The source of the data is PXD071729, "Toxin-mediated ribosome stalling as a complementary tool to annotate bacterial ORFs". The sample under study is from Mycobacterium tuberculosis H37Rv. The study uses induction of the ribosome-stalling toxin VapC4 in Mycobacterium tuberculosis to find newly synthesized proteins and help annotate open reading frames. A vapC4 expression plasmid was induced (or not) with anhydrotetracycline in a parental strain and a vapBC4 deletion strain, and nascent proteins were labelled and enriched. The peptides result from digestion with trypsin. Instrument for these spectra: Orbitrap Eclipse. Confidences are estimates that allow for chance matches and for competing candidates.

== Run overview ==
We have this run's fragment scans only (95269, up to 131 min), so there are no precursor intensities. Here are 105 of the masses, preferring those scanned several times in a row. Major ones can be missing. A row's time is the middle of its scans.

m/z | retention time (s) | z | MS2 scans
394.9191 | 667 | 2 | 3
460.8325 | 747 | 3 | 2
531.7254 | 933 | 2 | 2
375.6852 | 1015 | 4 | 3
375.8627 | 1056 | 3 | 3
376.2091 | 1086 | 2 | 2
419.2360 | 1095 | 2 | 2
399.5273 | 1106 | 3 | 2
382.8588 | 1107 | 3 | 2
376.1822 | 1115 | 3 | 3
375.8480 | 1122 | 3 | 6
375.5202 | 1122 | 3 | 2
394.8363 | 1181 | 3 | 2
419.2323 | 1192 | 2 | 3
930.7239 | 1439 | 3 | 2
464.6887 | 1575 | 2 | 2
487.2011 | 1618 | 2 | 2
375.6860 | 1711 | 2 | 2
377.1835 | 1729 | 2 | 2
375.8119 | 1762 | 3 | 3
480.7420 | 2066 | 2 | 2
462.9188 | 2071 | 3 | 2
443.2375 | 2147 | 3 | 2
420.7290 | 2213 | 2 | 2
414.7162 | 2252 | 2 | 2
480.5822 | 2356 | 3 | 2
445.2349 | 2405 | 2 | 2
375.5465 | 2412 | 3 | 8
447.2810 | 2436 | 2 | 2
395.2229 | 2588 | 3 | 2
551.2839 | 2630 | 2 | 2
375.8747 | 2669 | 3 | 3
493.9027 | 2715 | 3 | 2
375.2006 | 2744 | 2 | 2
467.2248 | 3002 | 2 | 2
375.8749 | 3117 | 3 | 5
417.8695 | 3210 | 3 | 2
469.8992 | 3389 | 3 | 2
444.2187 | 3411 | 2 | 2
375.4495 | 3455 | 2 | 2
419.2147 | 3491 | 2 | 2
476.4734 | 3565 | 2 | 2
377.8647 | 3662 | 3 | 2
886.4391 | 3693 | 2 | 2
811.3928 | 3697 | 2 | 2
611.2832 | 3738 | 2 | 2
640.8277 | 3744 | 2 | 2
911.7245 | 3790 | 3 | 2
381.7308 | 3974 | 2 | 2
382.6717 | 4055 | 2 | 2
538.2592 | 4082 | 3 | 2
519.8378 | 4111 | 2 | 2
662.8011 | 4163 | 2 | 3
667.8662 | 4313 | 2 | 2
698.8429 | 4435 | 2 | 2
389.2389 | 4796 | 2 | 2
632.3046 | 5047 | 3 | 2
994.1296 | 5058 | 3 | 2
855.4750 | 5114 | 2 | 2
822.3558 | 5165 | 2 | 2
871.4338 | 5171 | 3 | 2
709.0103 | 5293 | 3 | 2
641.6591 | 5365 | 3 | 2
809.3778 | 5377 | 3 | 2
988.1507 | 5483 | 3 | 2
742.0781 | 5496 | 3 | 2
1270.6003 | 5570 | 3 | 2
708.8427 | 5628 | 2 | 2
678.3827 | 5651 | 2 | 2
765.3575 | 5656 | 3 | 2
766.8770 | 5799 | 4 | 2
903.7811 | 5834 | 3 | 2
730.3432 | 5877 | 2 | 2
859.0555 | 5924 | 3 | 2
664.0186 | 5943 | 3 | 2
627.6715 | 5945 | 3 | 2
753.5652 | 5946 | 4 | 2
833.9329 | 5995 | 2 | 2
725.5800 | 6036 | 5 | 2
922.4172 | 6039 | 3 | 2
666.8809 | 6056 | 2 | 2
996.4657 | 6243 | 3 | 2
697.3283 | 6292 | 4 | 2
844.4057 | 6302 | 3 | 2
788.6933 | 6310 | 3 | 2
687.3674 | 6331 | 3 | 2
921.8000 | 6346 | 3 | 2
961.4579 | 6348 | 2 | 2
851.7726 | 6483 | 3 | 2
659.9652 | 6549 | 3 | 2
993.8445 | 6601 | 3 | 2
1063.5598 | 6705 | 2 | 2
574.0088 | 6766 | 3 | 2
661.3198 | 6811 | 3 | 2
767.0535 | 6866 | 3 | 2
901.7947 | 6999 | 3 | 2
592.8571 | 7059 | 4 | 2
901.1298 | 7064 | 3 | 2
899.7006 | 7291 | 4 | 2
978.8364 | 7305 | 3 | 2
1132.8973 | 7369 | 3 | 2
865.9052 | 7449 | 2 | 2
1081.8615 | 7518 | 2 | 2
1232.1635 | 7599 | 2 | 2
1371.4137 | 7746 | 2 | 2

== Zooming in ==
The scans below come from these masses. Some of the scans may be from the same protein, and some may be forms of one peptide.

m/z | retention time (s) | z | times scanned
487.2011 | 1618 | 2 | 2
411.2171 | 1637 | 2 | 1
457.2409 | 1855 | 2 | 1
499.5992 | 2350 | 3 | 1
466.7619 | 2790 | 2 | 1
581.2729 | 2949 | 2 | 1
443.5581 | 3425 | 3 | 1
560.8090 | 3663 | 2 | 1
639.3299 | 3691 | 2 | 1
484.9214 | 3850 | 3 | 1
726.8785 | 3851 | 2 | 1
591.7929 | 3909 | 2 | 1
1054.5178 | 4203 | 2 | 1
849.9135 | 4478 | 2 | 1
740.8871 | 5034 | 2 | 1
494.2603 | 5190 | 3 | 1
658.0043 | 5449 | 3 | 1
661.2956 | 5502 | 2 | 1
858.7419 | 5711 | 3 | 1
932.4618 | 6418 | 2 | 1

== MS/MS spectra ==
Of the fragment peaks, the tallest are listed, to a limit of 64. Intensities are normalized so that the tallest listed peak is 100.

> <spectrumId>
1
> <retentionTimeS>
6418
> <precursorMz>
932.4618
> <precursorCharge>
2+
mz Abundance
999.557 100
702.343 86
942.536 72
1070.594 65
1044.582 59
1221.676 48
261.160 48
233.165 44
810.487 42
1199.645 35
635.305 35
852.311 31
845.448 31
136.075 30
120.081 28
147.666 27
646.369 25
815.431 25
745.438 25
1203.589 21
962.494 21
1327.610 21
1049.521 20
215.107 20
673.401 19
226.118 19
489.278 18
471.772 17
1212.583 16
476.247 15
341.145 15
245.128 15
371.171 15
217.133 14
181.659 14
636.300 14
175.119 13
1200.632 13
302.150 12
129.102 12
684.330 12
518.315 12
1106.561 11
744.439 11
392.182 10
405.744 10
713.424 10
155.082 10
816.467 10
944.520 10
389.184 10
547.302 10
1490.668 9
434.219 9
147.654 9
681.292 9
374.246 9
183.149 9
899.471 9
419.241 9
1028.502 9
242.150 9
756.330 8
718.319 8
Ranking:
1) FLLYDYSFLPEGANSK [99%]
Source protein: [Acyl-carrier-protein] phosphodiesterase PptH (pptH, I6YEE1)
Annotated peaks:
y5+ 476.247
y7+ 702.343
y8+ 815.431
y9+ 962.494
y10+ 1049.521
y11+ 1212.583
y12+ 1327.610
y13+ 1490.668
b2+ 261.160
b3+ 374.246
y1-H2O+ 129.102
y7-H2O+ 684.330
a2+ 233.165
int(LYD) 392.182
imm F 120.081
imm Y 136.075

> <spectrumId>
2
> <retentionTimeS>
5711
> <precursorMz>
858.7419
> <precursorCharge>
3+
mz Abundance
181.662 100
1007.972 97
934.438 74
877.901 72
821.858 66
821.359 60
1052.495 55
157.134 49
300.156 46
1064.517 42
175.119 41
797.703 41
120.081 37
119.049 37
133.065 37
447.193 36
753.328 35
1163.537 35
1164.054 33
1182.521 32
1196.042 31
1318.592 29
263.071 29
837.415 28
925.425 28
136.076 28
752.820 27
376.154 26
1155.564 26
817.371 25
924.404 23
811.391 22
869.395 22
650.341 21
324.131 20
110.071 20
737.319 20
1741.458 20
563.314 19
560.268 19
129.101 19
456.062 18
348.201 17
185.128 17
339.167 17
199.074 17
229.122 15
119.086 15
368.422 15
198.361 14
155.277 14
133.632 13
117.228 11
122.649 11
Ranking:
1) ALDM[Oxidation]LFILHADHEQNC[Carbamidomethyl]STSTVR [99%]
Source protein: Citrate synthase 1 (gltA2, P9WPD5)
Annotated peaks:
y1+ 175.119
y5+ 563.314
y6+ 650.341
y8+ 924.404
y9+ 1052.495
y11+ 1318.592
y13++ 752.820
y14++ 821.359
y15++ 877.901
y16++ 934.438
y17++ 1007.972
y18++ 1064.517
b2+ 185.128
b3+ 300.156
b4+ 447.193
b5+ 560.268
y15-NH3++ 869.395
y16-H2O++ 925.425
a2+ 157.134
int(DM[Oxidation]) 263.071
int(HAD) 324.131
int(LDM[Oxidation]) 376.154
imm H 110.071
imm F 120.081
y13++ isotope 753.328
y14++ isotope 821.858

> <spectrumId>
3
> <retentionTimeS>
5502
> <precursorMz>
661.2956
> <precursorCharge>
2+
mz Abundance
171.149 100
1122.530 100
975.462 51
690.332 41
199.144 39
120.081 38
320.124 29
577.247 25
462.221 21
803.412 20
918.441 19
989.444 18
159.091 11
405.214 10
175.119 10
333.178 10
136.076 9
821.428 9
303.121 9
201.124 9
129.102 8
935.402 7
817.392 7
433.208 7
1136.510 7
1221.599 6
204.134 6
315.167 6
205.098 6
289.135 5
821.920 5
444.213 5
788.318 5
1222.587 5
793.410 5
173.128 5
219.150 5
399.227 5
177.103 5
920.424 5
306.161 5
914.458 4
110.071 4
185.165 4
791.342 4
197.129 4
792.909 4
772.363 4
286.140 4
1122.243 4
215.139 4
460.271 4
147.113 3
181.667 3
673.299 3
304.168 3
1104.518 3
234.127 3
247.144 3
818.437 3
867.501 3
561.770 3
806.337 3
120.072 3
Ranking:
1) VTWFDYDGYR [60%]
2) something unlisted [40%]
Source protein: Uncharacterized protein Rv1507c (Rv1507c, P9WLW5), if the peptide is right
Annotated peaks:
y1+ 175.119
y5+ 673.299
y6+ 788.318
y7+ 935.402
b2+ 201.124
a2+ 173.128
imm F 120.081
imm Y 136.076
imm W 159.091
Probably co-isolated: VVFGDILDEEGK [z=2] - y1+ 147.113, b2+ 199.144, y2+ 204.134, y3+ 333.178, y4+ 462.221, y5+ 577.247, y6+ 690.332, y7+ 803.412, y8+ 918.441, y9+ 975.462, y10+ 1122.530, y11+ 1221.599

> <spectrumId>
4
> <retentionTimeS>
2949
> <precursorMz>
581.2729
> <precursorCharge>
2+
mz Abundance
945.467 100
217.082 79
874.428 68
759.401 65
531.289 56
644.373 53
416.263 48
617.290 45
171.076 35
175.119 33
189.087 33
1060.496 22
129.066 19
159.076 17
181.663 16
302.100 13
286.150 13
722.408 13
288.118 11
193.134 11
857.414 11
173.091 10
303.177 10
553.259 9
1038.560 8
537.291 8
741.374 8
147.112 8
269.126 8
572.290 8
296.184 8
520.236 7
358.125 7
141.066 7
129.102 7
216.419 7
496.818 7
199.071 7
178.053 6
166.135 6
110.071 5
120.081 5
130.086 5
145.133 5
Ranking:
1) TDADDLDLQR [99%]
Source protein: SecB-like chaperone Rv1957 (secBL, P95257)
Annotated peaks:
y1+ 175.119
y2+ 303.177
y3+ 416.263
y4+ 531.289
y5+ 644.373
y6+ 759.401
y7+ 874.428
y8+ 945.467
y9+ 1060.496
b2+ 217.082
b3+ 288.118
y2-NH3+ 286.150
b2-H2O+ 199.071
a2+ 189.087
int(DAD) 302.100

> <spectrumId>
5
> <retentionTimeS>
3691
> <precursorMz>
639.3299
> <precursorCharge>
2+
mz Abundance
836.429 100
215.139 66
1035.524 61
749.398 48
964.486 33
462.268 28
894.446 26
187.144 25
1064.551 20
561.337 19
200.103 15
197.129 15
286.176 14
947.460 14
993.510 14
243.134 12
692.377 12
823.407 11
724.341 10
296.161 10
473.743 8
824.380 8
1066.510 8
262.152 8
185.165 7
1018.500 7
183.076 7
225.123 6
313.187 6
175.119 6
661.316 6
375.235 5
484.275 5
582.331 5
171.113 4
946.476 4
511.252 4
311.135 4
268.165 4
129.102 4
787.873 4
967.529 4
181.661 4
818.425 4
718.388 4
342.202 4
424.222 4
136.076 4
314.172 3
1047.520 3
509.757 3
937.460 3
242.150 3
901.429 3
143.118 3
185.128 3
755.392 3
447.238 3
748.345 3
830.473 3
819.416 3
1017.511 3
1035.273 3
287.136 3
Ranking:
1) EIAQSGMVSLSR [99%]
Source protein: Putative acetolactate synthase small subunit (ilvH, P9WKJ3)
Annotated peaks:
y1+ 175.119
y2+ 262.152
y3+ 375.235
y4+ 462.268
y5+ 561.337
y6+ 692.377
y7+ 749.398
y8+ 836.429
y9+ 964.486
y10+ 1035.524
b2+ 243.134
b3+ 314.172
y8-H2O+ 818.425
y9-H2O+ 946.476
y9-NH3+ 947.460
y9-H2O++ 473.743
y10-H2O+ 1017.511
y10-NH3+ 1018.500
y10-NH3++ 509.757
b2-H2O+ 225.123
b3-H2O+ 296.161
b4-H2O+ 424.222
b5-H2O+ 511.252
a2+ 215.139
a3+ 286.176
int(IA) 185.128
int(AQ) 200.103
int(AQS) 287.136
int(IAQ) 313.187
Probably co-isolated: TLAVAVYNHYK [z=2] - y3+ 447.238, y5+ 724.341, y6+ 823.407, y7+ 894.446, y8+ 993.510, y9+ 1064.551

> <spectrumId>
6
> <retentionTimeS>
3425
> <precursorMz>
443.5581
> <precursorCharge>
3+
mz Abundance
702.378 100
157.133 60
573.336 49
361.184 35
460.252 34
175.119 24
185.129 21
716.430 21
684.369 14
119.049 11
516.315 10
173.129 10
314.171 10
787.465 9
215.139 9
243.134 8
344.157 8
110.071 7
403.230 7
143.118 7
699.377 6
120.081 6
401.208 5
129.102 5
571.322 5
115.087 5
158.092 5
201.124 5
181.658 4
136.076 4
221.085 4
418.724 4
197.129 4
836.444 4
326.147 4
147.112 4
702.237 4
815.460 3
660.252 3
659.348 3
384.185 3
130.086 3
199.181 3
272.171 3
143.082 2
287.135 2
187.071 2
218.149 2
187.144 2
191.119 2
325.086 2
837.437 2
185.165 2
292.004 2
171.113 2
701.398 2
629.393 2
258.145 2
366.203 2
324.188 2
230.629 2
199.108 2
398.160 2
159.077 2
Ranking:
1) AAAFMHQGLPER isolated at M+1 [99%]
Source protein: Probable conserved transmembrane protein (Rv3843c, P96235)
Annotated peaks:
y1+ 175.119
y3+ 401.208
y5+ 571.322
y6+ 699.377
y7+ 836.444
y7++ 418.724
b2+ 143.082
b4+ 361.184
y1-NH3+ 158.092
y2-NH3+ 287.135
y3-NH3+ 384.185
a2+ 115.087
imm H 110.071
imm F 120.081

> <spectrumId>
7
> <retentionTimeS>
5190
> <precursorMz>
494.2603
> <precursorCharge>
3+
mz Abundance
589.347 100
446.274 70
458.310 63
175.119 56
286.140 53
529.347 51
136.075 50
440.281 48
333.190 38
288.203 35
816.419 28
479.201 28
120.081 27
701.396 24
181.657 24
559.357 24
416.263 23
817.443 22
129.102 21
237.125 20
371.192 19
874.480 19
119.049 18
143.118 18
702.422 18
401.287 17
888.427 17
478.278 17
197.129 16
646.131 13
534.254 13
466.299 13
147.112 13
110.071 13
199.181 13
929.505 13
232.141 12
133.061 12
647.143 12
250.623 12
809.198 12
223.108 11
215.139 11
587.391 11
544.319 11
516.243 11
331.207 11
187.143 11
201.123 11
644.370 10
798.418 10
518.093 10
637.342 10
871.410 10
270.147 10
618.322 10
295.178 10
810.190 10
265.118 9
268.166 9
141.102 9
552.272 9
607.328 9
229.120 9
Ranking:
1) SSITYIDGDAGILR [99%]
Source protein: Citrate synthase 1 (gltA2, P9WPD5)
Annotated peaks:
y1+ 175.119
y2+ 288.203
y3+ 401.287
y4+ 458.310
y5+ 529.347
y6+ 644.370
y7+ 701.396
y8+ 816.419
y9+ 929.505
b5+ 552.272
y8-H2O+ 798.418
b3-H2O+ 270.147
b4-H2O+ 371.192
b5-H2O+ 534.254
int(IDG) 286.140
imm Y 136.075

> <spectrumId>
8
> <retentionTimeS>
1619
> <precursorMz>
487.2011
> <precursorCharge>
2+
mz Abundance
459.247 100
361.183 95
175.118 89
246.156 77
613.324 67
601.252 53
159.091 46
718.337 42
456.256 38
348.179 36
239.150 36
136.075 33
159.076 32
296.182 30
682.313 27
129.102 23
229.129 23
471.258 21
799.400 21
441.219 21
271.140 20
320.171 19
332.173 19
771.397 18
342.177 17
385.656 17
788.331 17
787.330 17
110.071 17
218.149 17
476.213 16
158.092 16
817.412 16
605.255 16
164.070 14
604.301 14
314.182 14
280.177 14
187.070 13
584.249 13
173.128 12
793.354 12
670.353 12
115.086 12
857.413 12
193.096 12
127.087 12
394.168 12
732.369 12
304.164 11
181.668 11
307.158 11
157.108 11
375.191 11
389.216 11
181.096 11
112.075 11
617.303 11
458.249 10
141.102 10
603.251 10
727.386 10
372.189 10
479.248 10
Ranking:
1) DAWC[Carbamidomethyl]HER [99%]
Source protein: [Acyl-carrier-protein] phosphodiesterase PptH (pptH, I6YEE1)
Annotated peaks:
y1+ 175.118
y2+ 304.164
y3+ 441.219
y4+ 601.252
y5+ 787.330
y5++ 394.168
b2+ 187.070
y1-H2O+ 157.108
y1-NH3+ 158.092
y5-NH3++ 385.656
a2+ 159.076
imm H 110.071
imm W 159.091
y5+ isotope 788.331

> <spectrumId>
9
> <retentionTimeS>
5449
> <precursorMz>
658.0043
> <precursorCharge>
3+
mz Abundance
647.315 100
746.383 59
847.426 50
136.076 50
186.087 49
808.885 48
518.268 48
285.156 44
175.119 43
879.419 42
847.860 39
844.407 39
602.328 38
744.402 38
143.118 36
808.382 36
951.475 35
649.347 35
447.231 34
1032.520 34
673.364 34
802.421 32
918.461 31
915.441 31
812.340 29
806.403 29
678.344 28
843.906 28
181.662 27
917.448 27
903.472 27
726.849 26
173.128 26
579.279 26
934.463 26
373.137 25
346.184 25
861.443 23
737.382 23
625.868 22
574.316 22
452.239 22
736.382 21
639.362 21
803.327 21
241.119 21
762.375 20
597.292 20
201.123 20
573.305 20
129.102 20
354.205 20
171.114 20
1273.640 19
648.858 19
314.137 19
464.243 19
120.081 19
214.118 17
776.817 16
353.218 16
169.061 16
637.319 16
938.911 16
Ranking:
1) ANVIDVSPESLTVEATGNR [99%]
Source protein: Putative acetolactate synthase small subunit (ilvH, P9WKJ3)
Annotated peaks:
y1+ 175.119
y3+ 346.184
y4+ 447.231
y5+ 518.268
y6+ 647.315
y7+ 746.383
y8+ 847.426
y12+ 1273.640
y12++ 637.319
b2+ 186.087
b3+ 285.156
b2-NH3+ 169.061
int(SPE) 314.137

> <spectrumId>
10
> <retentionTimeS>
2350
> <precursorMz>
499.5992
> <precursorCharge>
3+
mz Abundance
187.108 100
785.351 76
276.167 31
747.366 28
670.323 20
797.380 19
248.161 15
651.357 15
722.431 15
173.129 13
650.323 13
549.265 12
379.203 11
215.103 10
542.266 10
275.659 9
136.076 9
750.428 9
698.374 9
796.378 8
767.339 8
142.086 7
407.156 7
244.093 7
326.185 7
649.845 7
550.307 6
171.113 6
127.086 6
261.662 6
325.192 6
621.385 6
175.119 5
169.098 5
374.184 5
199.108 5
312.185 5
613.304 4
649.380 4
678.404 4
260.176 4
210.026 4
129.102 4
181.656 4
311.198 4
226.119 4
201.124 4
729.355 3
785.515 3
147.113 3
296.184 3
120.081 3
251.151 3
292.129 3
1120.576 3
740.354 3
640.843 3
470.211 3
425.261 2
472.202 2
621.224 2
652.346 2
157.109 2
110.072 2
Ranking:
1) TPARPQVPTASDTR [99%]
Source protein: Probable conserved transmembrane protein (Rv3843c, P96235)
Annotated peaks:
y1+ 175.119
y2+ 276.167
y5+ 549.265
y7+ 747.366
y7++ 374.184
y12++ 649.845
y13++ 698.374
b2+ 199.108
b6+ 651.357
b6++ 326.185
b7+ 750.428
y1-H2O+ 157.109
y7-H2O+ 729.355
y12-H2O++ 640.843
a2+ 171.113
a7+ 722.431
int(PTASD) 472.202
int(PARPQV) 649.380
Probably co-isolated: DVDGAYMTK [z=2] - y1+ 147.113, b2+ 215.103, y2+ 248.161, y3+ 379.203, y4+ 542.266, y5+ 613.304, y6+ 670.323, y7+ 785.351

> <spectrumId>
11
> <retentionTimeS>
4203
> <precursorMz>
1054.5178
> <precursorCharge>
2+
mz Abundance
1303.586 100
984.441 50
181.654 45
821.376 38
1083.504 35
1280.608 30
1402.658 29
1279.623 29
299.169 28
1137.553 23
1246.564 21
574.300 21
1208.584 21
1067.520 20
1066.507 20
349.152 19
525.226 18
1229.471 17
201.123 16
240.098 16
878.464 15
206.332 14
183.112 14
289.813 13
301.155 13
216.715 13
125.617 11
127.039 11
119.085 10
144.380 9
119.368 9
Ranking:
1) LANLC[Carbamidomethyl]QQAAATEYVSGPSAR isolated at M+1 [90%]
Source protein: Uncharacterized protein Rv1507c (Rv1507c, P9WLW5)
Annotated peaks:
y6+ 574.300
y10+ 1066.507
y11+ 1137.553
y12+ 1208.584
y13+ 1279.623
b3+ 299.169

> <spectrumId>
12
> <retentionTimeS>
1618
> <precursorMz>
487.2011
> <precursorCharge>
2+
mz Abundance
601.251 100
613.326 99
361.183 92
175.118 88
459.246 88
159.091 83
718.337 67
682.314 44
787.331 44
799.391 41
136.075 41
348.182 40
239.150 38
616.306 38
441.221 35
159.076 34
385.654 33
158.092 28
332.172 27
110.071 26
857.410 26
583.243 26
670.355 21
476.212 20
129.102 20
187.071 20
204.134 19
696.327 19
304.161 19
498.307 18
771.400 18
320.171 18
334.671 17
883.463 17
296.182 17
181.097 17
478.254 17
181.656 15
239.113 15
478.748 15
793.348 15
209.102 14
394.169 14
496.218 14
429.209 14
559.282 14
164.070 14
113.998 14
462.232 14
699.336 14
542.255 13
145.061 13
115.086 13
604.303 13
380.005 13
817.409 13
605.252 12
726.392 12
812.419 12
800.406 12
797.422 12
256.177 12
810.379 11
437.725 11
The same precursor as scan 8 and at about the same time. Shared peaks include scan 8's b2+, y1+, y2+, y3+, y4+, y5+ and y5++.
Ranking:
1) DAWC[Carbamidomethyl]HER [99%]
Source protein: [Acyl-carrier-protein] phosphodiesterase PptH (pptH, I6YEE1)
Annotated peaks:
y1+ 175.118
y2+ 304.161
y3+ 441.221
y4+ 601.251
y5+ 787.331
y5++ 394.169
b2+ 187.071
y1-NH3+ 158.092
y4-H2O+ 583.243
y5-NH3++ 385.654
a2+ 159.076
imm H 110.071
imm W 159.091

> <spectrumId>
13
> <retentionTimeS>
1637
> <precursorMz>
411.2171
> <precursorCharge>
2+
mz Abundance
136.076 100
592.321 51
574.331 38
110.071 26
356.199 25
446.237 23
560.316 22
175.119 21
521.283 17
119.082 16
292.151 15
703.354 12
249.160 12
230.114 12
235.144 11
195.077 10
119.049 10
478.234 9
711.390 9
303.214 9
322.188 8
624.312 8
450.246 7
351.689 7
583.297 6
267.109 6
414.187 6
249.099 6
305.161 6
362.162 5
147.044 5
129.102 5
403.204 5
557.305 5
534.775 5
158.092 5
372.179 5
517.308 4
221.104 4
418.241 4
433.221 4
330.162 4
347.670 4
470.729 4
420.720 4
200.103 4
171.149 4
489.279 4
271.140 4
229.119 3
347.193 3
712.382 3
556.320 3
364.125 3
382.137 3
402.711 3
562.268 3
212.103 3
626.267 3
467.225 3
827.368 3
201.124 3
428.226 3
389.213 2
Ranking:
1) TQAAQFR [99%]
Source protein: [Acyl-carrier-protein] phosphodiesterase PptH (pptH, I6YEE1)
Annotated peaks:
y1+ 175.119
y2+ 322.188
y3+ 450.246
y4+ 521.283
y5+ 592.321
b2+ 230.114
y1-NH3+ 158.092
y2-NH3+ 305.161
y3-NH3+ 433.221
y6-NH3+ 703.354
b2-H2O+ 212.103
int(QAA) 271.140
Probably co-isolated: YLDEHGVDRK [z=3] - y2+ 303.214, y3+ 418.241, y4+ 517.308, y5+ 574.331, y6+ 711.390

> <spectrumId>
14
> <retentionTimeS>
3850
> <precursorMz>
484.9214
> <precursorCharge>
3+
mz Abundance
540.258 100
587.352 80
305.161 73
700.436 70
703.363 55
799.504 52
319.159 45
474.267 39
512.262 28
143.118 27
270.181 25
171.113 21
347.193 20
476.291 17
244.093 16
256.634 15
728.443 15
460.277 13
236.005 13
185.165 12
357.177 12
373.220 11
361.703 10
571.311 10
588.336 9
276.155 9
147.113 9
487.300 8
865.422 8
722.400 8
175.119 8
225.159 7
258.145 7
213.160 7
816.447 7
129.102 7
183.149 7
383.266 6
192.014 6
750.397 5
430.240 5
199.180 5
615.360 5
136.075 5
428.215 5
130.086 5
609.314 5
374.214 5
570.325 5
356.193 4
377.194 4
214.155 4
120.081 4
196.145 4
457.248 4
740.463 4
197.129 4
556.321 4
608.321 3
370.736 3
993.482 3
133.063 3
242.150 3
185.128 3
Ranking:
1) YRGYPIDQLAEK [99%]
Source protein: Citrate synthase 1 (gltA2, P9WPD5)
Annotated peaks:
y1+ 147.113
y2+ 276.155
y3+ 347.193
y4+ 460.277
y5+ 588.336
y6+ 703.363
y7+ 816.447
b3+ 377.194
b4+ 540.258
b5++ 319.159
b6+ 750.397
b7+ 865.422
b8+ 993.482
y1-H2O+ 129.102
y1-NH3+ 130.086
y2-H2O+ 258.145
y5-H2O+ 570.325
y5-NH3+ 571.311
a4+ 512.262
a6+ 722.400
int(IDQ) 357.177
int(DQLA) 428.215
imm Y 136.075
Probably co-isolated: AVVLITPTR [z=2] - b2+ 171.113, y1+ 175.119, b3+ 270.181, y3+ 373.220, b4+ 383.266, y4+ 474.267, y5+ 587.352, y6+ 700.436, y7+ 799.504

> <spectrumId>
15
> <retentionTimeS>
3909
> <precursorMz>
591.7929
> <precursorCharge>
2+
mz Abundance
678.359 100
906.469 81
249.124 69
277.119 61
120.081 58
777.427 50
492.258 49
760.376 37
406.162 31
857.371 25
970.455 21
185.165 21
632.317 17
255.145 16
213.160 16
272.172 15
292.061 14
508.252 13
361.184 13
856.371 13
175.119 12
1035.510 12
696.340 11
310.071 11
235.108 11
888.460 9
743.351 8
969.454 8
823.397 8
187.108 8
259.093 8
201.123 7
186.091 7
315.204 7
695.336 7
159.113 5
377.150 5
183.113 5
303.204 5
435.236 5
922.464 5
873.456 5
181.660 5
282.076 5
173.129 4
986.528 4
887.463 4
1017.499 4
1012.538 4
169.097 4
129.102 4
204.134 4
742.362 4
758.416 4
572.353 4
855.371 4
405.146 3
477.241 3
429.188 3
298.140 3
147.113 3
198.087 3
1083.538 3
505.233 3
Ranking:
1) FEEVSVGYPR [99%]
Source protein: [Acyl-carrier-protein] phosphodiesterase PptH (pptH, I6YEE1)
Annotated peaks:
y1+ 175.119
y2+ 272.172
y3+ 435.236
y4+ 492.258
y6+ 678.359
y7+ 777.427
y8+ 906.469
y9+ 1035.510
b2+ 277.119
b3+ 406.162
b4+ 505.233
y2-NH3+ 255.145
y8-H2O+ 888.460
y9-H2O+ 1017.499
a2+ 249.124
int(VS-CO) 159.113
int(VS-H2O) 169.097
int(VS) 187.108
int(EE) 259.093
imm F 120.081

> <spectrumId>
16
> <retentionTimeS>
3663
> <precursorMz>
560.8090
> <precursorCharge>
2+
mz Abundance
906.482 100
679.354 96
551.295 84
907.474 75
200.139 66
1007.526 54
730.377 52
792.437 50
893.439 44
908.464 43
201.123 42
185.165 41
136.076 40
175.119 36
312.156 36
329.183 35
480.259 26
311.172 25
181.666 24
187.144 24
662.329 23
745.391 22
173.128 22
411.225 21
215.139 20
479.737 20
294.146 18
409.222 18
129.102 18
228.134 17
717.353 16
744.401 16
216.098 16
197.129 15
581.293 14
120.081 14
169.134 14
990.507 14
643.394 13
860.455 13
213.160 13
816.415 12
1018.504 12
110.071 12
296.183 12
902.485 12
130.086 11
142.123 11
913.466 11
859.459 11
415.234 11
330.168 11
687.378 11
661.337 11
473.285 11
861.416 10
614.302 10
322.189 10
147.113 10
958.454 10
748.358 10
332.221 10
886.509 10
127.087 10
Ranking:
1) ITNLQAASFR [99%]
Source protein: Ribonuclease VapC11 (vapC11, P9WFA5)
Annotated peaks:
y1+ 175.119
y2+ 322.189
y3+ 409.222
y4+ 480.259
y5+ 551.295
y6+ 679.354
y7+ 792.437
y8+ 906.482
y9+ 1007.526
b2+ 215.139
b3+ 329.183
y6-H2O+ 661.337
y6-NH3+ 662.329
y9-NH3+ 990.507
b2-H2O+ 197.129
b3-H2O+ 311.172
b3-NH3+ 312.156
a2+ 187.144
int(NL-CO) 200.139
int(TN) 216.098
int(NL) 228.134
imm F 120.081

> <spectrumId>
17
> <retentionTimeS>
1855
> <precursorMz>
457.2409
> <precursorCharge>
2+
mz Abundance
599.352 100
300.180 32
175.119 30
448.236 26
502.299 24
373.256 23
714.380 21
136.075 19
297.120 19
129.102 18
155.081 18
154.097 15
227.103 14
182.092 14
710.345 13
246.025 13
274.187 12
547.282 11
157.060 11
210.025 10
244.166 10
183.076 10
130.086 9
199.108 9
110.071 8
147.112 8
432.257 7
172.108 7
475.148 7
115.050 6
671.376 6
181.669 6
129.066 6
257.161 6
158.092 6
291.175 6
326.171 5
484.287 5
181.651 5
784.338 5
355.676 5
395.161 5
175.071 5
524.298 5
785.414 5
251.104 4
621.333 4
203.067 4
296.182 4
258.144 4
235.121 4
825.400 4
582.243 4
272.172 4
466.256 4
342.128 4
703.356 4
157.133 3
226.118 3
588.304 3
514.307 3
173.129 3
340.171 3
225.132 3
Ranking:
1) QADPEVVR [99%]
Source protein: Citrate synthase 1 (gltA2, P9WPD5)
Annotated peaks:
y1+ 175.119
y2+ 274.187
y3+ 373.256
y4+ 502.299
y5+ 599.352
y5++ 300.180
y6+ 714.380
y7+ 785.414
y1-NH3+ 158.092
y2-NH3+ 257.161
y4-H2O+ 484.287
y5-H2O++ 291.175
b2-H2O+ 182.092
b2-NH3+ 183.076
b3-H2O+ 297.120
a2+ 172.108
parent-H2O++ 448.236
int(PE-CO) 199.108
int(PE) 227.103
int(PEV) 326.171
int(DPE) 342.128

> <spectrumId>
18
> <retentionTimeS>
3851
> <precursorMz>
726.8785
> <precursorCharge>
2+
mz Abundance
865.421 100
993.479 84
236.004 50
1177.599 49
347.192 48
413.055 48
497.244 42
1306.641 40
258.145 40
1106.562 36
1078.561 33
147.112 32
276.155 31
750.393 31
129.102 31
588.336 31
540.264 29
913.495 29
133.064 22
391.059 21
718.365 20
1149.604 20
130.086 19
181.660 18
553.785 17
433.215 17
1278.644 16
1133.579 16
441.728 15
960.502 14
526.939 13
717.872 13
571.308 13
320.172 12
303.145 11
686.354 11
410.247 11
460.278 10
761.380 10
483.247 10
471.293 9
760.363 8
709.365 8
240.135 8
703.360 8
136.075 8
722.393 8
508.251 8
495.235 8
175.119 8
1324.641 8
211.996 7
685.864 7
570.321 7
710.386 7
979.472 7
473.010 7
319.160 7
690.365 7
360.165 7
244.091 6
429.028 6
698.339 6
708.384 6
Same neutral mass as scan 14, in a different charge state and at about the same time. Shared peaks include that scan's b7+, b8+, y1+, y2+, y3+, y4+, y5+ and y6+.
Ranking:
1) YRGYPIDQLAEK [99%]
Source protein: Citrate synthase 1 (gltA2, P9WPD5)
Annotated peaks:
y1+ 147.112
y2+ 276.155
y3+ 347.192
y4+ 460.278
y5+ 588.336
y6+ 703.360
y8+ 913.495
y10+ 1133.579
b2+ 320.172
b4+ 540.264
b6+ 750.393
b7+ 865.421
b7++ 433.215
b8+ 993.479
b8++ 497.244
b9+ 1106.562
b9++ 553.785
b10+ 1177.599
b11+ 1306.641
y1-H2O+ 129.102
y1-NH3+ 130.086
y2-H2O+ 258.145
y5-H2O+ 570.321
y5-NH3+ 571.308
b2-NH3+ 303.145
b3-NH3+ 360.165
a6+ 722.393
a9+ 1078.561
a10+ 1149.604
a11+ 1278.644
parent-H2O++ 717.872
parent-NH3++ 718.365
int(DQ) 244.091
imm Y 136.075

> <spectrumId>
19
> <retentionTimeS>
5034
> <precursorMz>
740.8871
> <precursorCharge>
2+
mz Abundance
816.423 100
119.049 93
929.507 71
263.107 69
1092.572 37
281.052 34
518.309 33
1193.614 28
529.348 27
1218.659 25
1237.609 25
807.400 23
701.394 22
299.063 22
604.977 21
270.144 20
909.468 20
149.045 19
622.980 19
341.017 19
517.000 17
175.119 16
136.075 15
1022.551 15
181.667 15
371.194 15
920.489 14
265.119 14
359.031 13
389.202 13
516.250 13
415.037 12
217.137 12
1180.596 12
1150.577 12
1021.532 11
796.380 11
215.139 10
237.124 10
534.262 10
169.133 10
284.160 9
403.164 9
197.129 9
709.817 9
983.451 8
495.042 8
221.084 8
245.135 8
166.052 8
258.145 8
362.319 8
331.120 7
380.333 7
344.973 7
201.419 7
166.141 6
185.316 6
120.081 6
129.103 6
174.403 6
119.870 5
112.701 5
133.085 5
The same neutral mass as scan 7, at another charge, but 3 min earlier. The peaks in common include scan 7's y1+, y5+, y7+, y8+ and y9+.
Ranking:
1) SSITYIDGDAGILR [99%]
Source protein: Citrate synthase 1 (gltA2, P9WPD5)
Annotated peaks:
y1+ 175.119
y5+ 529.348
y7+ 701.394
y8+ 816.423
y9+ 929.507
y10+ 1092.572
y11+ 1193.614
b4+ 389.202
b3-H2O+ 270.144
b4-H2O+ 371.194
b5-H2O+ 534.262
imm Y 136.075
Probably co-isolated: LMSETLSSDPVFR [z=2] - b2+ 245.135, y4+ 518.309, y7+ 807.400, y8+ 920.489, y9+ 1021.532, y10+ 1150.577, y11+ 1237.609

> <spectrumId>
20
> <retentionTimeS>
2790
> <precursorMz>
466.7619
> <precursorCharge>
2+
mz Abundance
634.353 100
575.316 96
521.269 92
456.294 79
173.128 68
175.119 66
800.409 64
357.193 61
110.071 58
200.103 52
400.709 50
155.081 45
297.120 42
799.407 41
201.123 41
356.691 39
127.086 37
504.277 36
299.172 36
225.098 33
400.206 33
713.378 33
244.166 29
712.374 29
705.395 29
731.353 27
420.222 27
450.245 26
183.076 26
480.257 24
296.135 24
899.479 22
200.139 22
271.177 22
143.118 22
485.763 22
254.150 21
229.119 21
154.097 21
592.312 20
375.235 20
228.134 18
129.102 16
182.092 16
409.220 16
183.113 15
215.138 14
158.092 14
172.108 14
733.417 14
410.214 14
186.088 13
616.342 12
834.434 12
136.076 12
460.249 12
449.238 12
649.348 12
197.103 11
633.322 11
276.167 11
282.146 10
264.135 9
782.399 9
Ranking:
1) QLGLSGTTR [55%]
2) something unlisted [45%]
Source protein: Putative transposase (A0A7S9XYP7), if the peptide is right
Annotated peaks:
y1+ 175.119
y2+ 276.167
y5+ 521.269
y6+ 634.353
b3+ 299.172
y1-NH3+ 158.092
y6-H2O+ 616.342
b3-NH3+ 282.146
a3+ 271.177
Probably co-isolated: QANLAVSHAESIR [z=3] - b2+ 200.103, y3+ 375.235, y4+ 504.277, y5+ 575.316, y6+ 712.374, y7+ 799.407

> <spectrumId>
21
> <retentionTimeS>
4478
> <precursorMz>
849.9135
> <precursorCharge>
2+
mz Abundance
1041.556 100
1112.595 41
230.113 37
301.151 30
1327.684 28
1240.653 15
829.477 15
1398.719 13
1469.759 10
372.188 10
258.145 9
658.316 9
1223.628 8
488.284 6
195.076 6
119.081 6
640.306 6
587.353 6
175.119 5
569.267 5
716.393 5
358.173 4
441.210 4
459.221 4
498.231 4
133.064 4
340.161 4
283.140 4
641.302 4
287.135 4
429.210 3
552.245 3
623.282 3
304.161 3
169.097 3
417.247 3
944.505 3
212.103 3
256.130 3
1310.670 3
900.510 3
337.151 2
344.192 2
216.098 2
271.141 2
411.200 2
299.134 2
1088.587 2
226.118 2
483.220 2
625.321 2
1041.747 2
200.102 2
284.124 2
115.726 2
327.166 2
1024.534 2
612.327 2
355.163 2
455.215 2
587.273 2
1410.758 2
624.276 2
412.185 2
Ranking:
1) SAPASSVAVELDGQEPAA [60%]
2) something unlisted [40%]
Source protein: Probable conserved transmembrane protein (Rv3843c, P96235), if the peptide is right
Annotated peaks:
y3+ 258.145
b3+ 256.130
b4+ 327.166
b6-H2O+ 483.220
Probably co-isolated: TQAASQAPDLEVAIER [z=2] - y1+ 175.119, b2+ 230.113, b3+ 301.151, y2+ 304.161, b4+ 372.188, y3+ 417.247, b5+ 459.221, y4+ 488.284, y5+ 587.353, b7+ 658.316, y6+ 716.393, y7+ 829.477, y8+ 944.505, y9+ 1041.556, y10+ 1112.595, y11+ 1240.653, y12+ 1327.684, y13+ 1398.719, y14+ 1469.759

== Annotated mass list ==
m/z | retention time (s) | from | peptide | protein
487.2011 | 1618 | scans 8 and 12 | DAWC[Carbamidomethyl]HER | pptH
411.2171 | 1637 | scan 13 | TQAAQFR | pptH
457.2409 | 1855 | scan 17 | QADPEVVR | gltA2
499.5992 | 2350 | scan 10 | TPARPQVPTASDTR | Probable conserved transmembrane protein (P96235)
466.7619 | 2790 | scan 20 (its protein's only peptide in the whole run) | QLGLSGTTR (uncertain) | Putative transposase (A0A7S9XYP7), if the peptide is right (rests on one peptide)
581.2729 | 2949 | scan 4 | TDADDLDLQR | secBL
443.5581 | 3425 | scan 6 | AAAFMHQGLPER isolated at M+1 | Probable conserved transmembrane protein (P96235)
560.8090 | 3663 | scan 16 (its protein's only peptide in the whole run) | ITNLQAASFR | vapC11 (rests on one peptide)
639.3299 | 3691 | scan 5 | EIAQSGMVSLSR | ilvH
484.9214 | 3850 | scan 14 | YRGYPIDQLAEK | gltA2
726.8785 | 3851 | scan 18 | YRGYPIDQLAEK | gltA2
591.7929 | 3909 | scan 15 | FEEVSVGYPR | pptH
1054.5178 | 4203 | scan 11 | LANLC[Carbamidomethyl]QQAAATEYVSGPSAR isolated at M+1 | Rv1507c
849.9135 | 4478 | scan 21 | SAPASSVAVELDGQEPAA (uncertain) | Probable conserved transmembrane protein (P96235), if the peptide is right
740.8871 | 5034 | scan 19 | SSITYIDGDAGILR | gltA2
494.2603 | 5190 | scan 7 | SSITYIDGDAGILR | gltA2
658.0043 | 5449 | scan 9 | ANVIDVSPESLTVEATGNR | ilvH
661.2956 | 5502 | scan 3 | VTWFDYDGYR (uncertain) | Rv1507c, if the peptide is right
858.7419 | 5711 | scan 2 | ALDM[Oxidation]LFILHADHEQNC[Carbamidomethyl]STSTVR | gltA2
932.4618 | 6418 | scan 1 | FLLYDYSFLPEGANSK | pptH

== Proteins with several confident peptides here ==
- Scans 1, 8, 12, 13 and 15: 4 peptides of [Acyl-carrier-protein] phosphodiesterase PptH (pptH, I6YEE1). These scans cover residues 133-148, 177-183, 260-269 and 309-315 of its 324 residues.
- Scans 2, 7, 14, 17, 18 and 19: 4 peptides of Citrate synthase 1 (gltA2, P9WPD5). These scans cover residues 57-82 and 213-242 of its 431 residues.
- Scans 5 and 9: 2 peptides of Putative acetolactate synthase small subunit (ilvH, P9WKJ3). These scans cover residues 113-131 and 148-159 of its 168 residues.
- Scans 6 and 10: 2 peptides of Probable conserved transmembrane protein (Rv3843c, P96235). These scans cover residues 44-57 and 195-206 of its 342 residues. Scan 21 may belong here too.